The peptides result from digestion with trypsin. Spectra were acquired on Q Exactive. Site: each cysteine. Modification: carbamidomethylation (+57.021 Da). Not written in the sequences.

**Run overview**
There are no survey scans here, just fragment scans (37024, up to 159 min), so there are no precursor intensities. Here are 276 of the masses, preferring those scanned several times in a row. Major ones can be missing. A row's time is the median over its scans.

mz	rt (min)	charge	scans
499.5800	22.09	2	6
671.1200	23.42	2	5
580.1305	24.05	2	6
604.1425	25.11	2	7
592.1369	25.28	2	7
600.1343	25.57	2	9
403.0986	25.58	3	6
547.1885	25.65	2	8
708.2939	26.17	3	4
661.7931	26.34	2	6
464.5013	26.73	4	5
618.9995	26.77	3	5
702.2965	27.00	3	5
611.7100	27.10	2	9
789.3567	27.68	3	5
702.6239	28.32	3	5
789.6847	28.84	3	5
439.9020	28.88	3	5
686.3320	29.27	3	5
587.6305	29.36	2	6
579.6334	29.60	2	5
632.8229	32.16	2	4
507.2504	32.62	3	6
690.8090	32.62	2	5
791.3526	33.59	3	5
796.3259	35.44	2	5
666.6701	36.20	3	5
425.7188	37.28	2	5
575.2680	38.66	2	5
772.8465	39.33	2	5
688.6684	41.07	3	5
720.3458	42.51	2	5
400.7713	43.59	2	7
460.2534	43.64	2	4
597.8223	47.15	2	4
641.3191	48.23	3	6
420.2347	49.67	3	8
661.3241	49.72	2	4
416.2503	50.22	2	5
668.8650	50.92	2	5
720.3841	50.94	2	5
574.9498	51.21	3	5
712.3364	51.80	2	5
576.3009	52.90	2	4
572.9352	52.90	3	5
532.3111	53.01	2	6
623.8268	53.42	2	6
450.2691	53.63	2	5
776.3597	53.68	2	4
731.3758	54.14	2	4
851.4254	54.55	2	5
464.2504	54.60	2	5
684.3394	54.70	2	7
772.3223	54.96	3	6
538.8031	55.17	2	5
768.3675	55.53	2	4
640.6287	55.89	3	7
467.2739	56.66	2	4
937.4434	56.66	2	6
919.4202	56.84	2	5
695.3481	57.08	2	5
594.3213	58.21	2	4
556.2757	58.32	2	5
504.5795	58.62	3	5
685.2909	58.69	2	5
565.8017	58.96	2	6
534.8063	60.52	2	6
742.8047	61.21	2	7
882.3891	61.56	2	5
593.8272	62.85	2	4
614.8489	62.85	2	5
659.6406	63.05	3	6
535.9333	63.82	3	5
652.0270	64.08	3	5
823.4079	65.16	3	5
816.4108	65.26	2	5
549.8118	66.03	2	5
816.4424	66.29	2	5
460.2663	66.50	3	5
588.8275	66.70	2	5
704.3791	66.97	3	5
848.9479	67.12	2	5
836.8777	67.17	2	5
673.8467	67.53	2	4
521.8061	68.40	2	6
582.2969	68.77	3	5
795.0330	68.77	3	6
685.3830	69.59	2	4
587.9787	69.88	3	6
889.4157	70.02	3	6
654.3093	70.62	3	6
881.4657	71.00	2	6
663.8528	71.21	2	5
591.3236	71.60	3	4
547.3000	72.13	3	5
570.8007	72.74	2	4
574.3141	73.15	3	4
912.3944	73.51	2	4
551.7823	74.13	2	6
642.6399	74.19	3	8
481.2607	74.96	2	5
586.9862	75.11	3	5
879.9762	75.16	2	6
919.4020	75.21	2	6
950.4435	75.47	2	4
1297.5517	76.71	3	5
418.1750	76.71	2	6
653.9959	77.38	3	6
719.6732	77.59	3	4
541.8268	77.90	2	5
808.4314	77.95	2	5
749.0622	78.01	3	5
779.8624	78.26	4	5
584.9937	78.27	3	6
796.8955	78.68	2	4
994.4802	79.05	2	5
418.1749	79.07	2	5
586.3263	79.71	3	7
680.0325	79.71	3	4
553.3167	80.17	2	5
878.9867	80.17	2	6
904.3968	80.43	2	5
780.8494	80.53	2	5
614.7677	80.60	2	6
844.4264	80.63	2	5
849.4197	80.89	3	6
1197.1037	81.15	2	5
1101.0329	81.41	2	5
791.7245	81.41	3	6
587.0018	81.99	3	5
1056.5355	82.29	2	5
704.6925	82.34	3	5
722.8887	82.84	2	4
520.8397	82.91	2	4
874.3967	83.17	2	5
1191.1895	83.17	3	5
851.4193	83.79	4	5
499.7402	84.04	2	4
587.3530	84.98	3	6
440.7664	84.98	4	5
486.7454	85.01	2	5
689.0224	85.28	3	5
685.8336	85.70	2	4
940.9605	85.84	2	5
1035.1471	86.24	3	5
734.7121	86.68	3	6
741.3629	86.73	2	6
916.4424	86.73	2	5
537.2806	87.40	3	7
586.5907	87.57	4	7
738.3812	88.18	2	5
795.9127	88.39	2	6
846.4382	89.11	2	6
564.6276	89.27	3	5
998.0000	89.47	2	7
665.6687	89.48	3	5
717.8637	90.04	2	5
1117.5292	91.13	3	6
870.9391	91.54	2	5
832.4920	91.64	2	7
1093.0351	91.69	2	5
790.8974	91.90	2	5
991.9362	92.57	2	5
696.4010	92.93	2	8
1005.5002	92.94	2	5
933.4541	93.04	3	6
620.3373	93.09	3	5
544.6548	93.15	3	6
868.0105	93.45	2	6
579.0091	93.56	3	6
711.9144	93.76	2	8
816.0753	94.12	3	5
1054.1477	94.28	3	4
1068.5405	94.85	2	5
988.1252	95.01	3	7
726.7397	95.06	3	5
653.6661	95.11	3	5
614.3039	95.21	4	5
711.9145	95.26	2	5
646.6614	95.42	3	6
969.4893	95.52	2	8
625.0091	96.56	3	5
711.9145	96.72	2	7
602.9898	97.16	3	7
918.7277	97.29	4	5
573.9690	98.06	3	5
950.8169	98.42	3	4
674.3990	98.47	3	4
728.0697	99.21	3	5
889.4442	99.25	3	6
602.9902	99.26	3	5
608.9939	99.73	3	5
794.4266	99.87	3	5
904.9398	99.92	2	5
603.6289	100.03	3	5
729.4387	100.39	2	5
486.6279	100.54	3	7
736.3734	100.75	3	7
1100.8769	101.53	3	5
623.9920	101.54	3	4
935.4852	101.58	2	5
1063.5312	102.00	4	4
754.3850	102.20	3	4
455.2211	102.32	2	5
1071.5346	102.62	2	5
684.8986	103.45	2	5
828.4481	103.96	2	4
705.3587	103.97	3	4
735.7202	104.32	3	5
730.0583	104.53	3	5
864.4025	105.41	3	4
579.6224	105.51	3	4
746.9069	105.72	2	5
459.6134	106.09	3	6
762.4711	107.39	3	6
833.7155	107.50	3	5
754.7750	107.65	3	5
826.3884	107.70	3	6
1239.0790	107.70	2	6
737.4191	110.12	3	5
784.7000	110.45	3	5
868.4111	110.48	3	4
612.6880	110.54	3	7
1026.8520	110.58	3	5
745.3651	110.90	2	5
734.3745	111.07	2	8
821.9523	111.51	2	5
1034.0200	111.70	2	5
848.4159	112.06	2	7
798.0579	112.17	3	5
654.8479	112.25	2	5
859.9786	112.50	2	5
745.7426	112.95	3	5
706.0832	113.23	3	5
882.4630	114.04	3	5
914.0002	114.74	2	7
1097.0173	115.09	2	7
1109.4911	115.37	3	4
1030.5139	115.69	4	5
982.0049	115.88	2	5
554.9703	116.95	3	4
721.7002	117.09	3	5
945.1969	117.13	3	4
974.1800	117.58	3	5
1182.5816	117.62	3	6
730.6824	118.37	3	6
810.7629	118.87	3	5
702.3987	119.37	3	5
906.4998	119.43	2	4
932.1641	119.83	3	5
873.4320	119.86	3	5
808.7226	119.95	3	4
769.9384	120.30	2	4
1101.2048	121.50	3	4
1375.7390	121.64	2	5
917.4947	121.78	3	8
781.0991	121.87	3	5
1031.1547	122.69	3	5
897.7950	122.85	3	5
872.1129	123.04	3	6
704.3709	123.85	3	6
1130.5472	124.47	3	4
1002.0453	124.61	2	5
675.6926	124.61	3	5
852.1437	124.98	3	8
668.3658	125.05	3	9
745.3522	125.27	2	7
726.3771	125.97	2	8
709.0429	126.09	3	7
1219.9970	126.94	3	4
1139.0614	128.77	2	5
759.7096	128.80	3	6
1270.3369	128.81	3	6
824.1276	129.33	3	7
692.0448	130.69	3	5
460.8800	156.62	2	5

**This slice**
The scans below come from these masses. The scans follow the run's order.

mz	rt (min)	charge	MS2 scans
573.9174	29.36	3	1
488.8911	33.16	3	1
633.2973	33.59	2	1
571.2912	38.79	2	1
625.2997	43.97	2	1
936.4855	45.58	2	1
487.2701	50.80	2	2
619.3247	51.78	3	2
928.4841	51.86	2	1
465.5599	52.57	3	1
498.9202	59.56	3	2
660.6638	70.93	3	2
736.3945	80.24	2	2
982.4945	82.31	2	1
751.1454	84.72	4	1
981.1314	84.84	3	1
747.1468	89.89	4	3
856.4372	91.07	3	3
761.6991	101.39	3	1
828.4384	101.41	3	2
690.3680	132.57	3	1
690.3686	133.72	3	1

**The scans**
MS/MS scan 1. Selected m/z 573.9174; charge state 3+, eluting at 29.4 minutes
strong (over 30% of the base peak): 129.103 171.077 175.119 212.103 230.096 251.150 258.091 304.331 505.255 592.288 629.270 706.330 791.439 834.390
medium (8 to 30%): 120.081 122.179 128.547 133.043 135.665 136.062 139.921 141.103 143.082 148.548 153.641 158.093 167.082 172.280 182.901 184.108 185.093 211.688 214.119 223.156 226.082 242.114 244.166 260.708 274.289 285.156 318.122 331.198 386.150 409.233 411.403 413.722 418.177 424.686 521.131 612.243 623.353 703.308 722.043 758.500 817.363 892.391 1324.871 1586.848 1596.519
Top candidate: KCEPNPCQNSGICR
Conf.: almost certain, 99%
Fragment annotation:
- immonium C(cam), 133.04
- y1-17, 158.09
- y1, 175.12
- y2-17, 318.12
- internal PCQ, 386.15
- b3, 418.18
- y4, 505.26
- y5, 592.29
- b5-17, 612.24
- b5, 629.27
- y6, 706.33
- y7-17, 817.36
- y7, 834.39

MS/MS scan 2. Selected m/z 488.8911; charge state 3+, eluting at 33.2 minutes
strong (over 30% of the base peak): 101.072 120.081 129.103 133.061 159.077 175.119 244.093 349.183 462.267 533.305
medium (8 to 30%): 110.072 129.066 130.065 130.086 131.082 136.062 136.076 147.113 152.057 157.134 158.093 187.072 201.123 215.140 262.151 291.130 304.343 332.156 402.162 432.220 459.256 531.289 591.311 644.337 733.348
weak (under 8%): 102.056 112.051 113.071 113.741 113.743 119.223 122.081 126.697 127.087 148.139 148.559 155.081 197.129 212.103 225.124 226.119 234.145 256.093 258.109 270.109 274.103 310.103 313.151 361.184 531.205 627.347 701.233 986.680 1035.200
Top candidate: ASDQESADQAISSR
Conf.: almost certain, 99%
Fragment annotation:
- immonium Q, 101.07
- immonium E, 102.06
- a2, 131.08
- y1-17, 158.09
- b2, 159.08
- y1, 175.12
- internal AD, 187.07
- internal IS, 201.12
- internal DQ, 244.09
- b3-18, 256.09
- internal QE, 258.11
- y2, 262.15
- b3, 274.10
- y3-17, 332.16
- y3, 349.18
- b4, 402.16
- y4, 462.27
- b5, 531.21
- y5, 533.31
- y6-17, 644.34

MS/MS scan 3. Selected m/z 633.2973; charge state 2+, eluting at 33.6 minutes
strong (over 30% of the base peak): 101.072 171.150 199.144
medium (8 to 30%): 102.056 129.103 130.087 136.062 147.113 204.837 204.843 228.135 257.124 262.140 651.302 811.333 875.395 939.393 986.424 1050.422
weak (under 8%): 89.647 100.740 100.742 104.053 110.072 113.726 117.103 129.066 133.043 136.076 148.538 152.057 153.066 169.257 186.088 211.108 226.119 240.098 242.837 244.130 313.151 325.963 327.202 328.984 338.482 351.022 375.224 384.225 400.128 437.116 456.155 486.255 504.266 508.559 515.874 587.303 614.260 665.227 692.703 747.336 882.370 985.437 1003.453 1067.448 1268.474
Top candidate: VVQGACM[Oxidation]ELDK
Conf.: almost certain, 99%
Fragment annotation:
- immonium Q, 101.07
- immonium E, 102.06
- immonium M, 104.05
- internal GA, 129.07
- y1-18, 129.10
- y1-17, 130.09
- immonium C(cam), 133.04
- y1, 147.11
- a2, 171.15
- internal QG, 186.09
- b2, 199.14
- internal VQ, 228.14
- y2-18, 244.13
- internal QGA, 257.12
- y2, 262.14
- b3, 327.20
- y3, 375.22
- b4, 384.23
- internal CM[Oxidation]E, 437.12
- y4-18, 486.26
- y4, 504.27
- y5-64, 587.30
- y5, 651.30
- y6-64, 747.34
- y6, 811.33
- y8-64, 875.40
- y7, 882.37
- y8, 939.39
- y9-64, 1003.45
- y9-17, 1050.42
- y9, 1067.45

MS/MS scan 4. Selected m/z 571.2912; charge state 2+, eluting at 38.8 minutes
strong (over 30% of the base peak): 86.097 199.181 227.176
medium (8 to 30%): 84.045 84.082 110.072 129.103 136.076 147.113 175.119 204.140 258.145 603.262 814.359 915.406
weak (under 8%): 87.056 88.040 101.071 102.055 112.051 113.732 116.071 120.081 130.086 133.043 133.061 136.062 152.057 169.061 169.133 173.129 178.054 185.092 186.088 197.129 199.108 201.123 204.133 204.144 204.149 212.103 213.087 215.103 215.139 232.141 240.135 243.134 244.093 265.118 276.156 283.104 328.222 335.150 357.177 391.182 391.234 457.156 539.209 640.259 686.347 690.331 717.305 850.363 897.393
Top candidate: LITPNPDDEK
Conf.: almost certain, 99%
Fragment annotation:
- immonium E-18, 84.05
- immonium K-17, 84.08
- immonium L/I, 86.10
- immonium N, 87.06
- immonium D, 88.04
- immonium E, 102.06
- y1-18, 129.10
- y1-17, 130.09
- y1, 147.11
- internal PD-28, 185.09
- internal IT-18, 197.13
- internal TP, 199.11
- a2, 199.18
- internal PN, 212.10
- internal PD, 213.09
- internal IT, 215.14
- b2, 227.18
- y2-18, 258.15
- y2, 276.16
- b3, 328.22
- y3, 391.18
- internal PDDE, 457.16
- internal PNPDD, 539.21
- y5, 603.26
- y6, 717.31
- y7, 814.36
- y8-18, 897.39
- y8, 915.41

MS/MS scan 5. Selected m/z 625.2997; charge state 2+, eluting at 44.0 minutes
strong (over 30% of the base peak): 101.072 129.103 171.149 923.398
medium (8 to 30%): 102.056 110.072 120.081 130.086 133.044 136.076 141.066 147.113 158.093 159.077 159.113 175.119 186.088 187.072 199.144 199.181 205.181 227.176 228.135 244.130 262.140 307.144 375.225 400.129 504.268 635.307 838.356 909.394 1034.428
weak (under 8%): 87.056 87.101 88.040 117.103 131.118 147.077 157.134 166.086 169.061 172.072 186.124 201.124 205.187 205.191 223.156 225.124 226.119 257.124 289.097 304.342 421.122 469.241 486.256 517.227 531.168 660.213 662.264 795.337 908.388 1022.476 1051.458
Against scan 3, the neutral mass is about 16.00 Da lighter. Shared peaks include scan 3's b2, y1, y2, y3 and y4. Moved by the same mass: scan 3's y5 to 635.31, y6 to 795.34, y8 to 923.40, y9 to 1051.46.
Top candidate: VVQGACMELDK
Conf.: almost certain, 99%
Fragment annotation:
- immonium D, 88.04
- immonium Q, 101.07
- immonium E, 102.06
- y1-18, 129.10
- y1-17, 130.09
- immonium C(cam), 133.04
- y1, 147.11
- internal QG-28, 158.09
- a2, 171.15
- internal QG, 186.09
- b2, 199.14
- internal VQ, 228.14
- y2-18, 244.13
- internal QGA, 257.12
- y2, 262.14
- internal GAC, 289.10
- y3, 375.23
- internal CME, 421.12
- y4-18, 486.26
- y4, 504.27
- y9-18(2+), 517.23
- y5, 635.31
- y6, 795.34
- y8, 923.40
- y9-17, 1034.43
- y9, 1051.46

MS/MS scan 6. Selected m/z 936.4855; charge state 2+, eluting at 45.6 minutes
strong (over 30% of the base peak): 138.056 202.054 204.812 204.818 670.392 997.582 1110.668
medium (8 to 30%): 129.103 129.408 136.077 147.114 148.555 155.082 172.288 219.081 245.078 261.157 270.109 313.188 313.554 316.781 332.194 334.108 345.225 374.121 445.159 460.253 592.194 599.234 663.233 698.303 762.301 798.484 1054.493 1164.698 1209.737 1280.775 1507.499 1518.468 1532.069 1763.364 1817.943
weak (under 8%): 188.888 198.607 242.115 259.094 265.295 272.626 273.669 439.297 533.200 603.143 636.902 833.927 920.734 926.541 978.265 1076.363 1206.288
Top candidate: AM[Oxidation]DEEAVIAQKPLQANK
Conf.: almost certain, 99%
Fragment annotation:
- y1-18, 129.10
- y1, 147.11
- b2-64, 155.08
- b2, 219.08
- internal DE, 245.08
- internal EE, 259.09
- y2, 261.16
- b3-64, 270.11
- internal IAQ, 313.19
- y3, 332.19
- b3, 334.11
- internal DEE, 374.12
- internal DEEA, 445.16
- y4, 460.25
- b5, 592.19
- b6-64, 599.23
- b6, 663.23
- y6, 670.39
- b7-64, 698.30
- b7, 762.30
- y7, 798.48
- y8, 926.54
- y9, 997.58
- y10, 1110.67
- y11, 1209.74
- y12, 1280.78

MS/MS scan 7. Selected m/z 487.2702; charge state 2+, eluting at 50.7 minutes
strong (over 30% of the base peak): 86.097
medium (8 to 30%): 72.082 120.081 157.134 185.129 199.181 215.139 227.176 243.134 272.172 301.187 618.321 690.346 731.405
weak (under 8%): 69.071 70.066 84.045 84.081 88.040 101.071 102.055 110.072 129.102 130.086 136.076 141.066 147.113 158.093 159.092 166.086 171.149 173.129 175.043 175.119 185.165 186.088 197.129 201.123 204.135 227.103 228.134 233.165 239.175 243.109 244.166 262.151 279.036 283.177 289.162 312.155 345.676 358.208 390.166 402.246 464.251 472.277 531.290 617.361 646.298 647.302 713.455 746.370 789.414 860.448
Top candidate: IAVPEYPGK
Conf.: almost certain, 99%
Fragment annotation:
- immonium P, 70.07
- immonium V, 72.08
- immonium E-18, 84.05
- immonium K-17, 84.08
- immonium L/I, 86.10
- immonium E, 102.06
- y1-18, 129.10
- y1-17, 130.09
- immonium Y, 136.08
- y1, 147.11
- a2, 157.13
- b2, 185.13
- internal VP, 197.13
- y2, 204.14
- internal PE, 227.10
- y3-18, 283.18
- y3, 301.19
- y6(2+), 345.68
- internal PEY, 390.17
- y4, 464.25
- y6, 690.35
- y7, 789.41
- y8, 860.45

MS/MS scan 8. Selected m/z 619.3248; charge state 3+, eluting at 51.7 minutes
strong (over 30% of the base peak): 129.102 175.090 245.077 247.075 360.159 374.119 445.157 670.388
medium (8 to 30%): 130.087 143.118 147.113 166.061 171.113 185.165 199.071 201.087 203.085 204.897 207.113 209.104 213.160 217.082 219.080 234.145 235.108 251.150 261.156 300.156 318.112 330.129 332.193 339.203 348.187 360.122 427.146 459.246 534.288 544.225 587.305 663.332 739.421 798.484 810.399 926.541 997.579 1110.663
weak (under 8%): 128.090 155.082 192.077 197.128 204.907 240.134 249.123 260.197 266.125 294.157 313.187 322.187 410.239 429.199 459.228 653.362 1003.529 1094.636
Relative to scan 6, the neutral mass is about 16.00 Da lighter. Shared peaks include that scan's y1, y2, y3, y6, y7, y8, y9 and y10. Shifted by that mass: scan 6's b3 to 318.11.
Top candidate: AMDEEAVIAQKPLQANK
Conf.: almost certain, 99%
Fragment annotation:
- y1-18, 129.10
- y1-17, 130.09
- y1, 147.11
- a2, 175.09
- b2, 203.09
- y2, 261.16
- internal EAV, 300.16
- internal IAQ, 313.19
- b3, 318.11
- internal EEA, 330.13
- y3, 332.19
- internal PLQ, 339.20
- internal DEE, 374.12
- internal PLQA, 410.24
- internal EEAV, 429.20
- internal DEEA, 445.16
- y6-17, 653.36
- y6, 670.39
- y7, 798.48
- y8, 926.54
- y9, 997.58
- y10, 1110.66

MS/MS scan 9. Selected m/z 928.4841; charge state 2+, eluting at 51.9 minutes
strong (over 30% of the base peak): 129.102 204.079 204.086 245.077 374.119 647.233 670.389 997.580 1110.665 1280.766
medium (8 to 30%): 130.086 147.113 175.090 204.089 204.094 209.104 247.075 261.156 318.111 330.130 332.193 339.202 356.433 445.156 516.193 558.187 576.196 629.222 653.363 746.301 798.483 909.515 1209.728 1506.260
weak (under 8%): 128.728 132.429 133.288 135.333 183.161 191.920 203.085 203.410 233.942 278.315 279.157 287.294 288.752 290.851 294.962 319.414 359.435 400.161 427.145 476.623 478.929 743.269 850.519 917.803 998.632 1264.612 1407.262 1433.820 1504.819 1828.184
The same neutral mass as scan 8, at another charge and at about the same time. Recurring here: scan 8's b3, y1, y2, y3, y6, y7, y9 and y10.
Top candidate: AMDEEAVIAQKPLQANK
Conf.: almost certain, 99%
Fragment annotation:
- y1-18, 129.10
- y1-17, 130.09
- y1, 147.11
- a2, 175.09
- b2, 203.09
- internal DE, 245.08
- internal MD, 247.08
- y2, 261.16
- b3, 318.11
- internal EEA, 330.13
- y3, 332.19
- internal PLQ, 339.20
- internal DEE, 374.12
- internal DEEA, 445.16
- b5-18, 558.19
- b5, 576.20
- b6-18, 629.22
- b6, 647.23
- y6-17, 653.36
- y6, 670.39
- b7, 746.30
- y7, 798.48
- y8-17, 909.52
- y9, 997.58
- y10, 1110.67
- y11, 1209.73
- y12, 1280.77

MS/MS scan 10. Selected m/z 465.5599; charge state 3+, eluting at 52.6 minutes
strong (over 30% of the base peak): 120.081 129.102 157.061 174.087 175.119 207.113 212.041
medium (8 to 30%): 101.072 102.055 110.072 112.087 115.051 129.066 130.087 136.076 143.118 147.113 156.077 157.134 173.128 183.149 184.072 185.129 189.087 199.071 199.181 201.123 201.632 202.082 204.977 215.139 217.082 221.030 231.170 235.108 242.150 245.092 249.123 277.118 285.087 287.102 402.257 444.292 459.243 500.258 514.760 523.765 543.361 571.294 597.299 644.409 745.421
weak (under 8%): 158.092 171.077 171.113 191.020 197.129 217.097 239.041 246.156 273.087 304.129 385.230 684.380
Top candidate: NSFESELADARR
Conf.: highly likely, 90%
Fragment annotation:
- immonium E, 102.06
- immonium R-17, 112.09
- immonium F, 120.08
- y1-17, 158.09
- a2, 174.09
- y1, 175.12
- b2-18, 184.07
- y3(2+), 201.63
- b2, 202.08
- y3-17, 385.23
- y3, 402.26
- y8(2+), 459.24
- y4-17, 500.26
- y9-18(2+), 514.76
- y9(2+), 523.77
- y5-17, 571.29
- y10(2+), 597.30
- y6-17, 684.38

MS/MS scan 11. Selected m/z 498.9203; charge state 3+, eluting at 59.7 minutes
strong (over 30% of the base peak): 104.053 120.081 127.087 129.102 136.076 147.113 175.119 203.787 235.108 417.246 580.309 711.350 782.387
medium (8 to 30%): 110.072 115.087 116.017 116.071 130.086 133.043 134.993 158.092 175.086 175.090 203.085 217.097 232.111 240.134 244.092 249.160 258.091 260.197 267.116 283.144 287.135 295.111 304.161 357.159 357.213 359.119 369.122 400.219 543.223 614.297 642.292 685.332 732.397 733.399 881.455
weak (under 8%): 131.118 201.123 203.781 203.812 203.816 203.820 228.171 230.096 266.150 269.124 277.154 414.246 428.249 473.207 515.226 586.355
Top candidate: VKEPCVAMYIER
Conf.: almost certain, 99%
Fragment annotation:
- immonium M, 104.05
- immonium C(cam), 133.04
- immonium Y, 136.08
- y1-17, 158.09
- internal AM-28, 175.09
- y1, 175.12
- internal AM, 203.09
- b2, 228.17
- internal PC-28, 230.10
- internal YI-28, 249.16
- internal PC, 258.09
- internal MY-28, 267.12
- internal YI, 277.15
- y2-17, 287.14
- internal MY, 295.11
- y2, 304.16
- internal PCV, 357.16
- b3, 357.21
- y3-17, 400.22
- y3, 417.25
- internal KEPC, 515.23
- y4, 580.31
- b5, 614.30
- y5, 711.35
- y6, 782.39
- y7, 881.46

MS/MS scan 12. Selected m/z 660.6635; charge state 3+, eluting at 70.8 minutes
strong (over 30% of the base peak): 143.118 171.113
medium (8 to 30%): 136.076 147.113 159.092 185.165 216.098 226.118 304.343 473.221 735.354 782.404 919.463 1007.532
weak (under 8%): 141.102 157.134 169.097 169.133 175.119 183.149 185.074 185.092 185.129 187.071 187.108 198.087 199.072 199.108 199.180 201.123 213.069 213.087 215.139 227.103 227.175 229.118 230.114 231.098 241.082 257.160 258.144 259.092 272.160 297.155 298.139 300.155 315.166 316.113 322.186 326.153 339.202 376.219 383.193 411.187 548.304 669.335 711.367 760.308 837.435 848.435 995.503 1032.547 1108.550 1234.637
Top candidate: GIEEGLM[Oxidation]TTIHAYTATQK
Conf.: almost certain, 99%
Fragment annotation:
- immonium Y, 136.08
- a2, 143.12
- y1, 147.11
- b2, 171.11
- internal EG, 187.07
- internal TI, 215.14
- internal TQ, 230.11
- internal EE-28, 231.10
- internal EE-18, 241.08
- y2-18, 257.16
- y2-17, 258.14
- internal EE, 259.09
- a3, 272.16
- b3, 300.16
- internal EEG, 316.11
- internal IHA, 322.19
- y3, 376.22
- y7-17(2+), 383.19
- b4-18, 411.19
- y5, 548.30
- y6, 711.37
- y7, 782.40
- y8, 919.46
- y9, 1032.55
- y11, 1234.64

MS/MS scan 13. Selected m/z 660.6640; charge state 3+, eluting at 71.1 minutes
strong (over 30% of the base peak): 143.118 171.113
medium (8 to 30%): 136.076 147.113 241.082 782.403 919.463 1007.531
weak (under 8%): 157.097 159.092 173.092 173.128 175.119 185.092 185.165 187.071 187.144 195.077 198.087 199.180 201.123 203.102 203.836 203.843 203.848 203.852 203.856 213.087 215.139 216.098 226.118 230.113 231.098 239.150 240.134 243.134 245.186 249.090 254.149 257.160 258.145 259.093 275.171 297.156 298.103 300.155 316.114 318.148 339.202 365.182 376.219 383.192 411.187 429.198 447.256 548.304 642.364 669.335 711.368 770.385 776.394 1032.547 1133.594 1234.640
The same precursor as scan 12 and at about the same time. Recurring here: scan 12's y1, y3, y5, y6, y7, y8, y9 and y11.
Top candidate: GIEEGLM[Oxidation]TTIHAYTATQK
Conf.: almost certain, 99%
Fragment annotation:
- immonium Y, 136.08
- a2, 143.12
- y1, 147.11
- b2, 171.11
- internal TA, 173.09
- internal TT-18, 185.09
- internal EG, 187.07
- internal TI-28, 187.14
- internal TT, 203.10
- internal TI, 215.14
- internal TQ, 230.11
- internal EE-28, 231.10
- internal EE-18, 241.08
- internal IE, 243.13
- internal M[Oxidation]T, 249.09
- y2-18, 257.16
- y2-17, 258.15
- internal EE, 259.09
- y2, 275.17
- internal EEG-18, 298.10
- b3, 300.16
- internal EEG, 316.11
- internal GLM[Oxidation], 318.15
- y3, 376.22
- y7-17(2+), 383.19
- b4-18, 411.19
- b4, 429.20
- y4, 447.26
- y5, 548.30
- y6, 711.37
- y14(2+), 776.39
- y7, 782.40
- y8, 919.46
- y9, 1032.55
- y10, 1133.59
- y11, 1234.64

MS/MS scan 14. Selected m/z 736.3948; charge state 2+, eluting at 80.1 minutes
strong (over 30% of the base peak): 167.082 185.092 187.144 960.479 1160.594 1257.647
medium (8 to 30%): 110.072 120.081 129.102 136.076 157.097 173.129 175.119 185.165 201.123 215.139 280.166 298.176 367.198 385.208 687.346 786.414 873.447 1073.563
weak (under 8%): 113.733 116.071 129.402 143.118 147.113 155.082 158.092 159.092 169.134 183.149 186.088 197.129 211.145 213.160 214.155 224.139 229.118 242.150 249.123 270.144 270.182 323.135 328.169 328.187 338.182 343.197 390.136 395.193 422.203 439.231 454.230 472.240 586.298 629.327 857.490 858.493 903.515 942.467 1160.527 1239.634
Top candidate: TLPSLSSVTFTYR
Conf.: almost certain, 99%
Fragment annotation:
- immonium F, 120.08
- immonium Y, 136.08
- internal PS-28, 157.10
- y1-17, 158.09
- internal PS-18, 167.08
- internal SL-28, 173.13
- y1, 175.12
- internal LP-28, 183.15
- internal PS, 185.09
- a2, 187.14
- b2-18, 197.13
- internal SL, 201.12
- internal LP, 211.15
- b2, 215.14
- internal TF, 249.12
- internal LPS-18, 280.17
- internal LPS, 298.18
- y2, 338.18
- internal PSLS, 385.21
- y3-17, 422.20
- y3, 439.23
- internal PSLSS, 472.24
- y4, 586.30
- y11(2+), 629.33
- y5, 687.35
- y6, 786.41
- y7, 873.45
- y8-18, 942.47
- y8, 960.48
- y9, 1073.56
- y10, 1160.59
- y11-18, 1239.63
- y11, 1257.65

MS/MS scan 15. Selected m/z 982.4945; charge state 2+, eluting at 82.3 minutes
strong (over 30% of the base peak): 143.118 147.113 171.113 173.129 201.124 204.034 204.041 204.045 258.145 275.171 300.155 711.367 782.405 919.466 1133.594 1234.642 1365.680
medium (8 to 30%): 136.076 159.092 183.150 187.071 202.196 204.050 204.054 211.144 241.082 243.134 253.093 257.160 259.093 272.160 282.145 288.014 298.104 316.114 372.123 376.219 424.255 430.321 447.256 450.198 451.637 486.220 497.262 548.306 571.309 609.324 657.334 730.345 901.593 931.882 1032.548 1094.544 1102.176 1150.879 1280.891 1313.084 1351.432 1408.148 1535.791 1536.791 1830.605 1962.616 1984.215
Against scan 12, the neutral mass is about 15.99 Da lighter. Shared peaks include that scan's y1, y3, y5, y6, y7, y8, y9 and y11.
Top candidate: GIEEGLMTTIHAYTATQK
Conf.: almost certain, 99%
Fragment annotation:
- immonium Y, 136.08
- a2, 143.12
- y1, 147.11
- b2, 171.11
- internal EG, 187.07
- internal EE-18, 241.08
- internal IE, 243.13
- y2-18, 257.16
- y2-17, 258.15
- internal EE, 259.09
- a3, 272.16
- y2, 275.17
- b3-18, 282.15
- internal EEG-18, 298.10
- b3, 300.16
- internal EEG, 316.11
- y3, 376.22
- y4, 447.26
- b5, 486.22
- y5, 548.31
- y6, 711.37
- b7, 730.35
- y7, 782.41
- y8, 919.47
- y9, 1032.55
- y10, 1133.59
- y11, 1234.64
- y12, 1365.68
- y14, 1535.79
- y14 M+1, 1536.79

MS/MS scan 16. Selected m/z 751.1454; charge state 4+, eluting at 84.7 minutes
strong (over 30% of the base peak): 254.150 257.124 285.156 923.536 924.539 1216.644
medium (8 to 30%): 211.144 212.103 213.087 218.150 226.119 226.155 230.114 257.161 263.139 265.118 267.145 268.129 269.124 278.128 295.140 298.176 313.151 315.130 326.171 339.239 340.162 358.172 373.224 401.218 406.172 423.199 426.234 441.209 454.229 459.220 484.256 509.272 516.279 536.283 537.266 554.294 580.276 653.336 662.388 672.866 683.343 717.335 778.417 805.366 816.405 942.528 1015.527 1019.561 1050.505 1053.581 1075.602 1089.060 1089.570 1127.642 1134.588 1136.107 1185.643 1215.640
Top candidate: AGQTTLPGVFTAQIRPDVVSFVHTNM[Oxidation]AK
Conf.: highly likely, 90%
Fragment annotation:
- y2, 218.15
- internal PGV, 254.15
- b3, 257.12
- b4-18, 340.16
- b4, 358.17
- internal PGVF, 401.22
- b5-18, 441.21
- b5, 459.22
- y5-64, 516.28
- b6-18, 554.29
- y5, 580.28
- y6-64, 653.34
- y6, 717.34
- y7, 816.41
- y18(2+), 1015.53
- y9, 1050.51
- y19(2+), 1089.06
- y19(2+) M+1, 1089.57
- y22(2+), 1215.64

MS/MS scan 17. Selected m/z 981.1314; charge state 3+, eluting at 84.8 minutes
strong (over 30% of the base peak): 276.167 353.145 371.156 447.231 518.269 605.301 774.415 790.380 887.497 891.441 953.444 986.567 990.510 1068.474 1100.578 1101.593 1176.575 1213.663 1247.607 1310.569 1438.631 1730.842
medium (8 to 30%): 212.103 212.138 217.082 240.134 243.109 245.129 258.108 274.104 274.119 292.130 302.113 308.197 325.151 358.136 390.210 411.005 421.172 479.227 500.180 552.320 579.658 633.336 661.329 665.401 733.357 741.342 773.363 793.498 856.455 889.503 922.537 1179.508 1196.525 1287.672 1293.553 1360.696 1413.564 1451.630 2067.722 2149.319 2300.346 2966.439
Top candidate: KGDFNVILVDWSEGANQDYGQSAGNTR
Conf.: almost certain, 99%
Fragment annotation:
- internal SE, 217.08
- internal NQ, 243.11
- internal EGA, 258.11
- internal SEG, 274.10
- internal WS, 274.12
- y2, 276.17
- internal DW, 302.11
- internal NQD, 358.14
- y3, 390.21
- y4, 447.23
- y5, 518.27
- y6, 605.30
- a6, 633.34
- b6, 661.33
- y7, 733.36
- b7, 774.42
- y8, 790.38
- b8, 887.50
- y9, 953.44
- b9, 986.57
- y10, 1068.47
- b10, 1101.59
- y11-17, 1179.51
- y11, 1196.53
- b11, 1287.67
- y12-17, 1293.55
- y12, 1310.57
- y14, 1438.63

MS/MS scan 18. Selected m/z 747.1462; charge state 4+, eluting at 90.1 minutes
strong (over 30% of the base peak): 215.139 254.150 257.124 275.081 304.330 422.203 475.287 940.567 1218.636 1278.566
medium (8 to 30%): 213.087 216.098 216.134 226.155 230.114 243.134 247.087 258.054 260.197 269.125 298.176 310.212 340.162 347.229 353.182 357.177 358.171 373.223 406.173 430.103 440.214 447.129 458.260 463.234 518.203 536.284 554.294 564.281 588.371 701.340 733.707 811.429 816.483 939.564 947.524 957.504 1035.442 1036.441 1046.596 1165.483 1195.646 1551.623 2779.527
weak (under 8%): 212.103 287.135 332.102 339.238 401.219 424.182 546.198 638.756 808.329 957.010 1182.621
Against scan 16, the neutral mass is about 16.00 Da lighter. Shared peaks include scan 16's b3 and b4. Shifted by that mass: that scan's y5 to 564.28, y6 to 701.34.
Top candidate: AGQTTLPGVFTAQIRPDVVSFVHTNMAK
Conf.: about even, 60%
Other possibilities: none of these (about even, 40%)
Fragment annotation:
- b3, 257.12
- b4-18, 340.16
- b4, 358.17
- y4, 463.23
- b6-18, 554.29
- y5, 564.28
- y6, 701.34
- y17(2+), 957.01
- y17(2+) M+1, 957.50

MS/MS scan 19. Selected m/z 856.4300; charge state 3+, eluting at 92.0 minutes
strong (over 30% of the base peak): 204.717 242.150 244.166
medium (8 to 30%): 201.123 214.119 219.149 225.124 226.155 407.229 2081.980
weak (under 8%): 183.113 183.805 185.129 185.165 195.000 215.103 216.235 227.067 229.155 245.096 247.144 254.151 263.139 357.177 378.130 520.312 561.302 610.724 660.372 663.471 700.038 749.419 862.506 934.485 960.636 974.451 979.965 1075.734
Top candidate: LQDDFGETAIRDEDVLSAALYPK with an M+1 precursor
Conf.: highly likely, 90%
Fragment annotation:
- internal LS-18, 183.11
- internal AI, 185.13
- internal LS, 201.12
- internal DV, 215.10
- b2-17, 225.12
- y2-18, 226.16
- b2, 242.15
- y2, 244.17
- b3, 357.18
- internal DDF, 378.13
- y3, 407.23
- y4, 520.31
- y7, 749.42
- y8, 862.51

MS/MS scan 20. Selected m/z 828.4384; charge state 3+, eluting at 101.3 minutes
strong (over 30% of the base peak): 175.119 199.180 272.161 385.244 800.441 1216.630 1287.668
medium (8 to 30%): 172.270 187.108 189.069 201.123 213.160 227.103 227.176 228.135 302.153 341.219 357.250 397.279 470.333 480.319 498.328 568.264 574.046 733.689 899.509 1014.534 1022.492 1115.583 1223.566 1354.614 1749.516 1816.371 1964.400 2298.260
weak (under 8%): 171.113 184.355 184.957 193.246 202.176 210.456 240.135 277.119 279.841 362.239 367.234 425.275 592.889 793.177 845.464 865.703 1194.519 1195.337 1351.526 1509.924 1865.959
Top candidate: TGILLLNMGGPEATTDVHDFLLR
Conf.: highly likely, 90%
Fragment annotation:
- internal GI, 171.11
- y1, 175.12
- internal MG, 189.07
- internal IL-28, 199.18
- internal PE, 227.10
- internal IL, 227.18
- internal LN, 228.14
- b3, 272.16
- internal LLN, 341.22
- a4, 357.25
- b4-18, 367.23
- b4, 385.24
- internal GILL, 397.28
- a5, 470.33
- b5-18, 480.32
- b5, 498.33
- y6, 800.44
- y7, 899.51
- y8, 1014.53
- y9, 1115.58
- y10, 1216.63
- y11, 1287.67

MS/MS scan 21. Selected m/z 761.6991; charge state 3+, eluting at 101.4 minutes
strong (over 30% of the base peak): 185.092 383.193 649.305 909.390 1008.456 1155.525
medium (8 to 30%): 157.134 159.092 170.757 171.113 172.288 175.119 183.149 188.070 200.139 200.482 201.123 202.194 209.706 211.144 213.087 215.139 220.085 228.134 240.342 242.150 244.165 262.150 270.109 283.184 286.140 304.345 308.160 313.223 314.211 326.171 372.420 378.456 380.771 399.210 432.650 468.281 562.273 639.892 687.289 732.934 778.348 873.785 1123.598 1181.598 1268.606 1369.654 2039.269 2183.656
Top candidate: DPLGIMGTETIFVMESYHSR
Conf.: almost certain, 99%
Fragment annotation:
- internal LG, 171.11
- y1, 175.12
- internal PL-28, 183.15
- a2, 185.09
- internal PL, 211.14
- b2, 213.09
- internal TI, 215.14
- y2, 262.15
- b3-18, 308.16
- b3, 326.17
- b4, 383.19
- y3, 399.21
- y4, 562.27
- y5, 649.31
- y6, 778.35
- y7, 909.39
- y8, 1008.46
- y9, 1155.53
- y10, 1268.61
- y11, 1369.65

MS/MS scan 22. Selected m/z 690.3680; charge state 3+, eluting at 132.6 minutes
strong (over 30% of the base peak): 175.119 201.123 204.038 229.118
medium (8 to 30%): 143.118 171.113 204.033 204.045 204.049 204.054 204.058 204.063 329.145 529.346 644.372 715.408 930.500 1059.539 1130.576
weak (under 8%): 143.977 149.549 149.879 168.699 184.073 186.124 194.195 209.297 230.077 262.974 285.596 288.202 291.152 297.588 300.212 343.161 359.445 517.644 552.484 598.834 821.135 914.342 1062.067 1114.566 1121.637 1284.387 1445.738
Top candidate: DLIDNVVAVAENTADQLLR
Conf.: almost certain, 99%
Fragment annotation:
- internal VA-28, 143.12
- internal VA, 171.11
- y1, 175.12
- a2, 201.12
- b2, 229.12
- internal DN, 230.08
- y2, 288.20
- internal DNV, 329.15
- internal IDN, 343.16
- y4, 529.35
- y5, 644.37
- y6, 715.41
- y8, 930.50
- y9, 1059.54
- y10, 1130.58

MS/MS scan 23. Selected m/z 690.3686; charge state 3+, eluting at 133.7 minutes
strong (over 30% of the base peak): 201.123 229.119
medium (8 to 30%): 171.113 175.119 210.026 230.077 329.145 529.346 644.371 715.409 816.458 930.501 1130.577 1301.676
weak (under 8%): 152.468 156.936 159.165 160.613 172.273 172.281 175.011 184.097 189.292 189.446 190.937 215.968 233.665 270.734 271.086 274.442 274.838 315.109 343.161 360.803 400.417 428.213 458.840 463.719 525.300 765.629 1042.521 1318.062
Same precursor as scan 22. Recurring here: scan 22's b2, y1, y4, y5, y6, y8 and y10.
Top candidate: DLIDNVVAVAENTADQLLR
Conf.: highly likely, 90%
Fragment annotation:
- internal VA, 171.11
- y1, 175.12
- a2, 201.12
- b2, 229.12
- internal DN, 230.08
- internal DNV, 329.15
- internal IDN, 343.16
- internal DNVV, 428.21
- y4, 529.35
- y5, 644.37
- y6, 715.41
- y7, 816.46
- y8, 930.50
- y9-17, 1042.52
- y10, 1130.58

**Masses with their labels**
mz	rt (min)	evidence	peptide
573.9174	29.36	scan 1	KCEPNPCQNSGICR
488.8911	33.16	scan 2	ASDQESADQAISSR
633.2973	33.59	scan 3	VVQGACM[Oxidation]ELDK
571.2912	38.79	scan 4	LITPNPDDEK
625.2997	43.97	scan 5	VVQGACMELDK
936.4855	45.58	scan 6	AM[Oxidation]DEEAVIAQKPLQANK
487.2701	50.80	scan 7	IAVPEYPGK
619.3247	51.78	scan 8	AMDEEAVIAQKPLQANK
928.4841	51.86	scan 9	AMDEEAVIAQKPLQANK
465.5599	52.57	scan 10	NSFESELADARR
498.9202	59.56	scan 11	VKEPCVAMYIER
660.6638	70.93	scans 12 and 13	GIEEGLM[Oxidation]TTIHAYTATQK
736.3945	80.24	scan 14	TLPSLSSVTFTYR
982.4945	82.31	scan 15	GIEEGLMTTIHAYTATQK
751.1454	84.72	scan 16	AGQTTLPGVFTAQIRPDVVSFVHTNM[Oxidation]AK
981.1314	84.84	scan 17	KGDFNVILVDWSEGANQDYGQSAGNTR
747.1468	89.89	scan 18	AGQTTLPGVFTAQIRPDVVSFVHTNMAK (uncertain)
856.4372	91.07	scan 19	LQDDFGETAIRDEDVLSAALYPK with an M+1 precursor
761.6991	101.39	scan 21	DPLGIMGTETIFVMESYHSR
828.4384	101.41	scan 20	TGILLLNMGGPEATTDVHDFLLR
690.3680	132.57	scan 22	DLIDNVVAVAENTADQLLR
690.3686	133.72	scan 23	DLIDNVVAVAENTADQLLR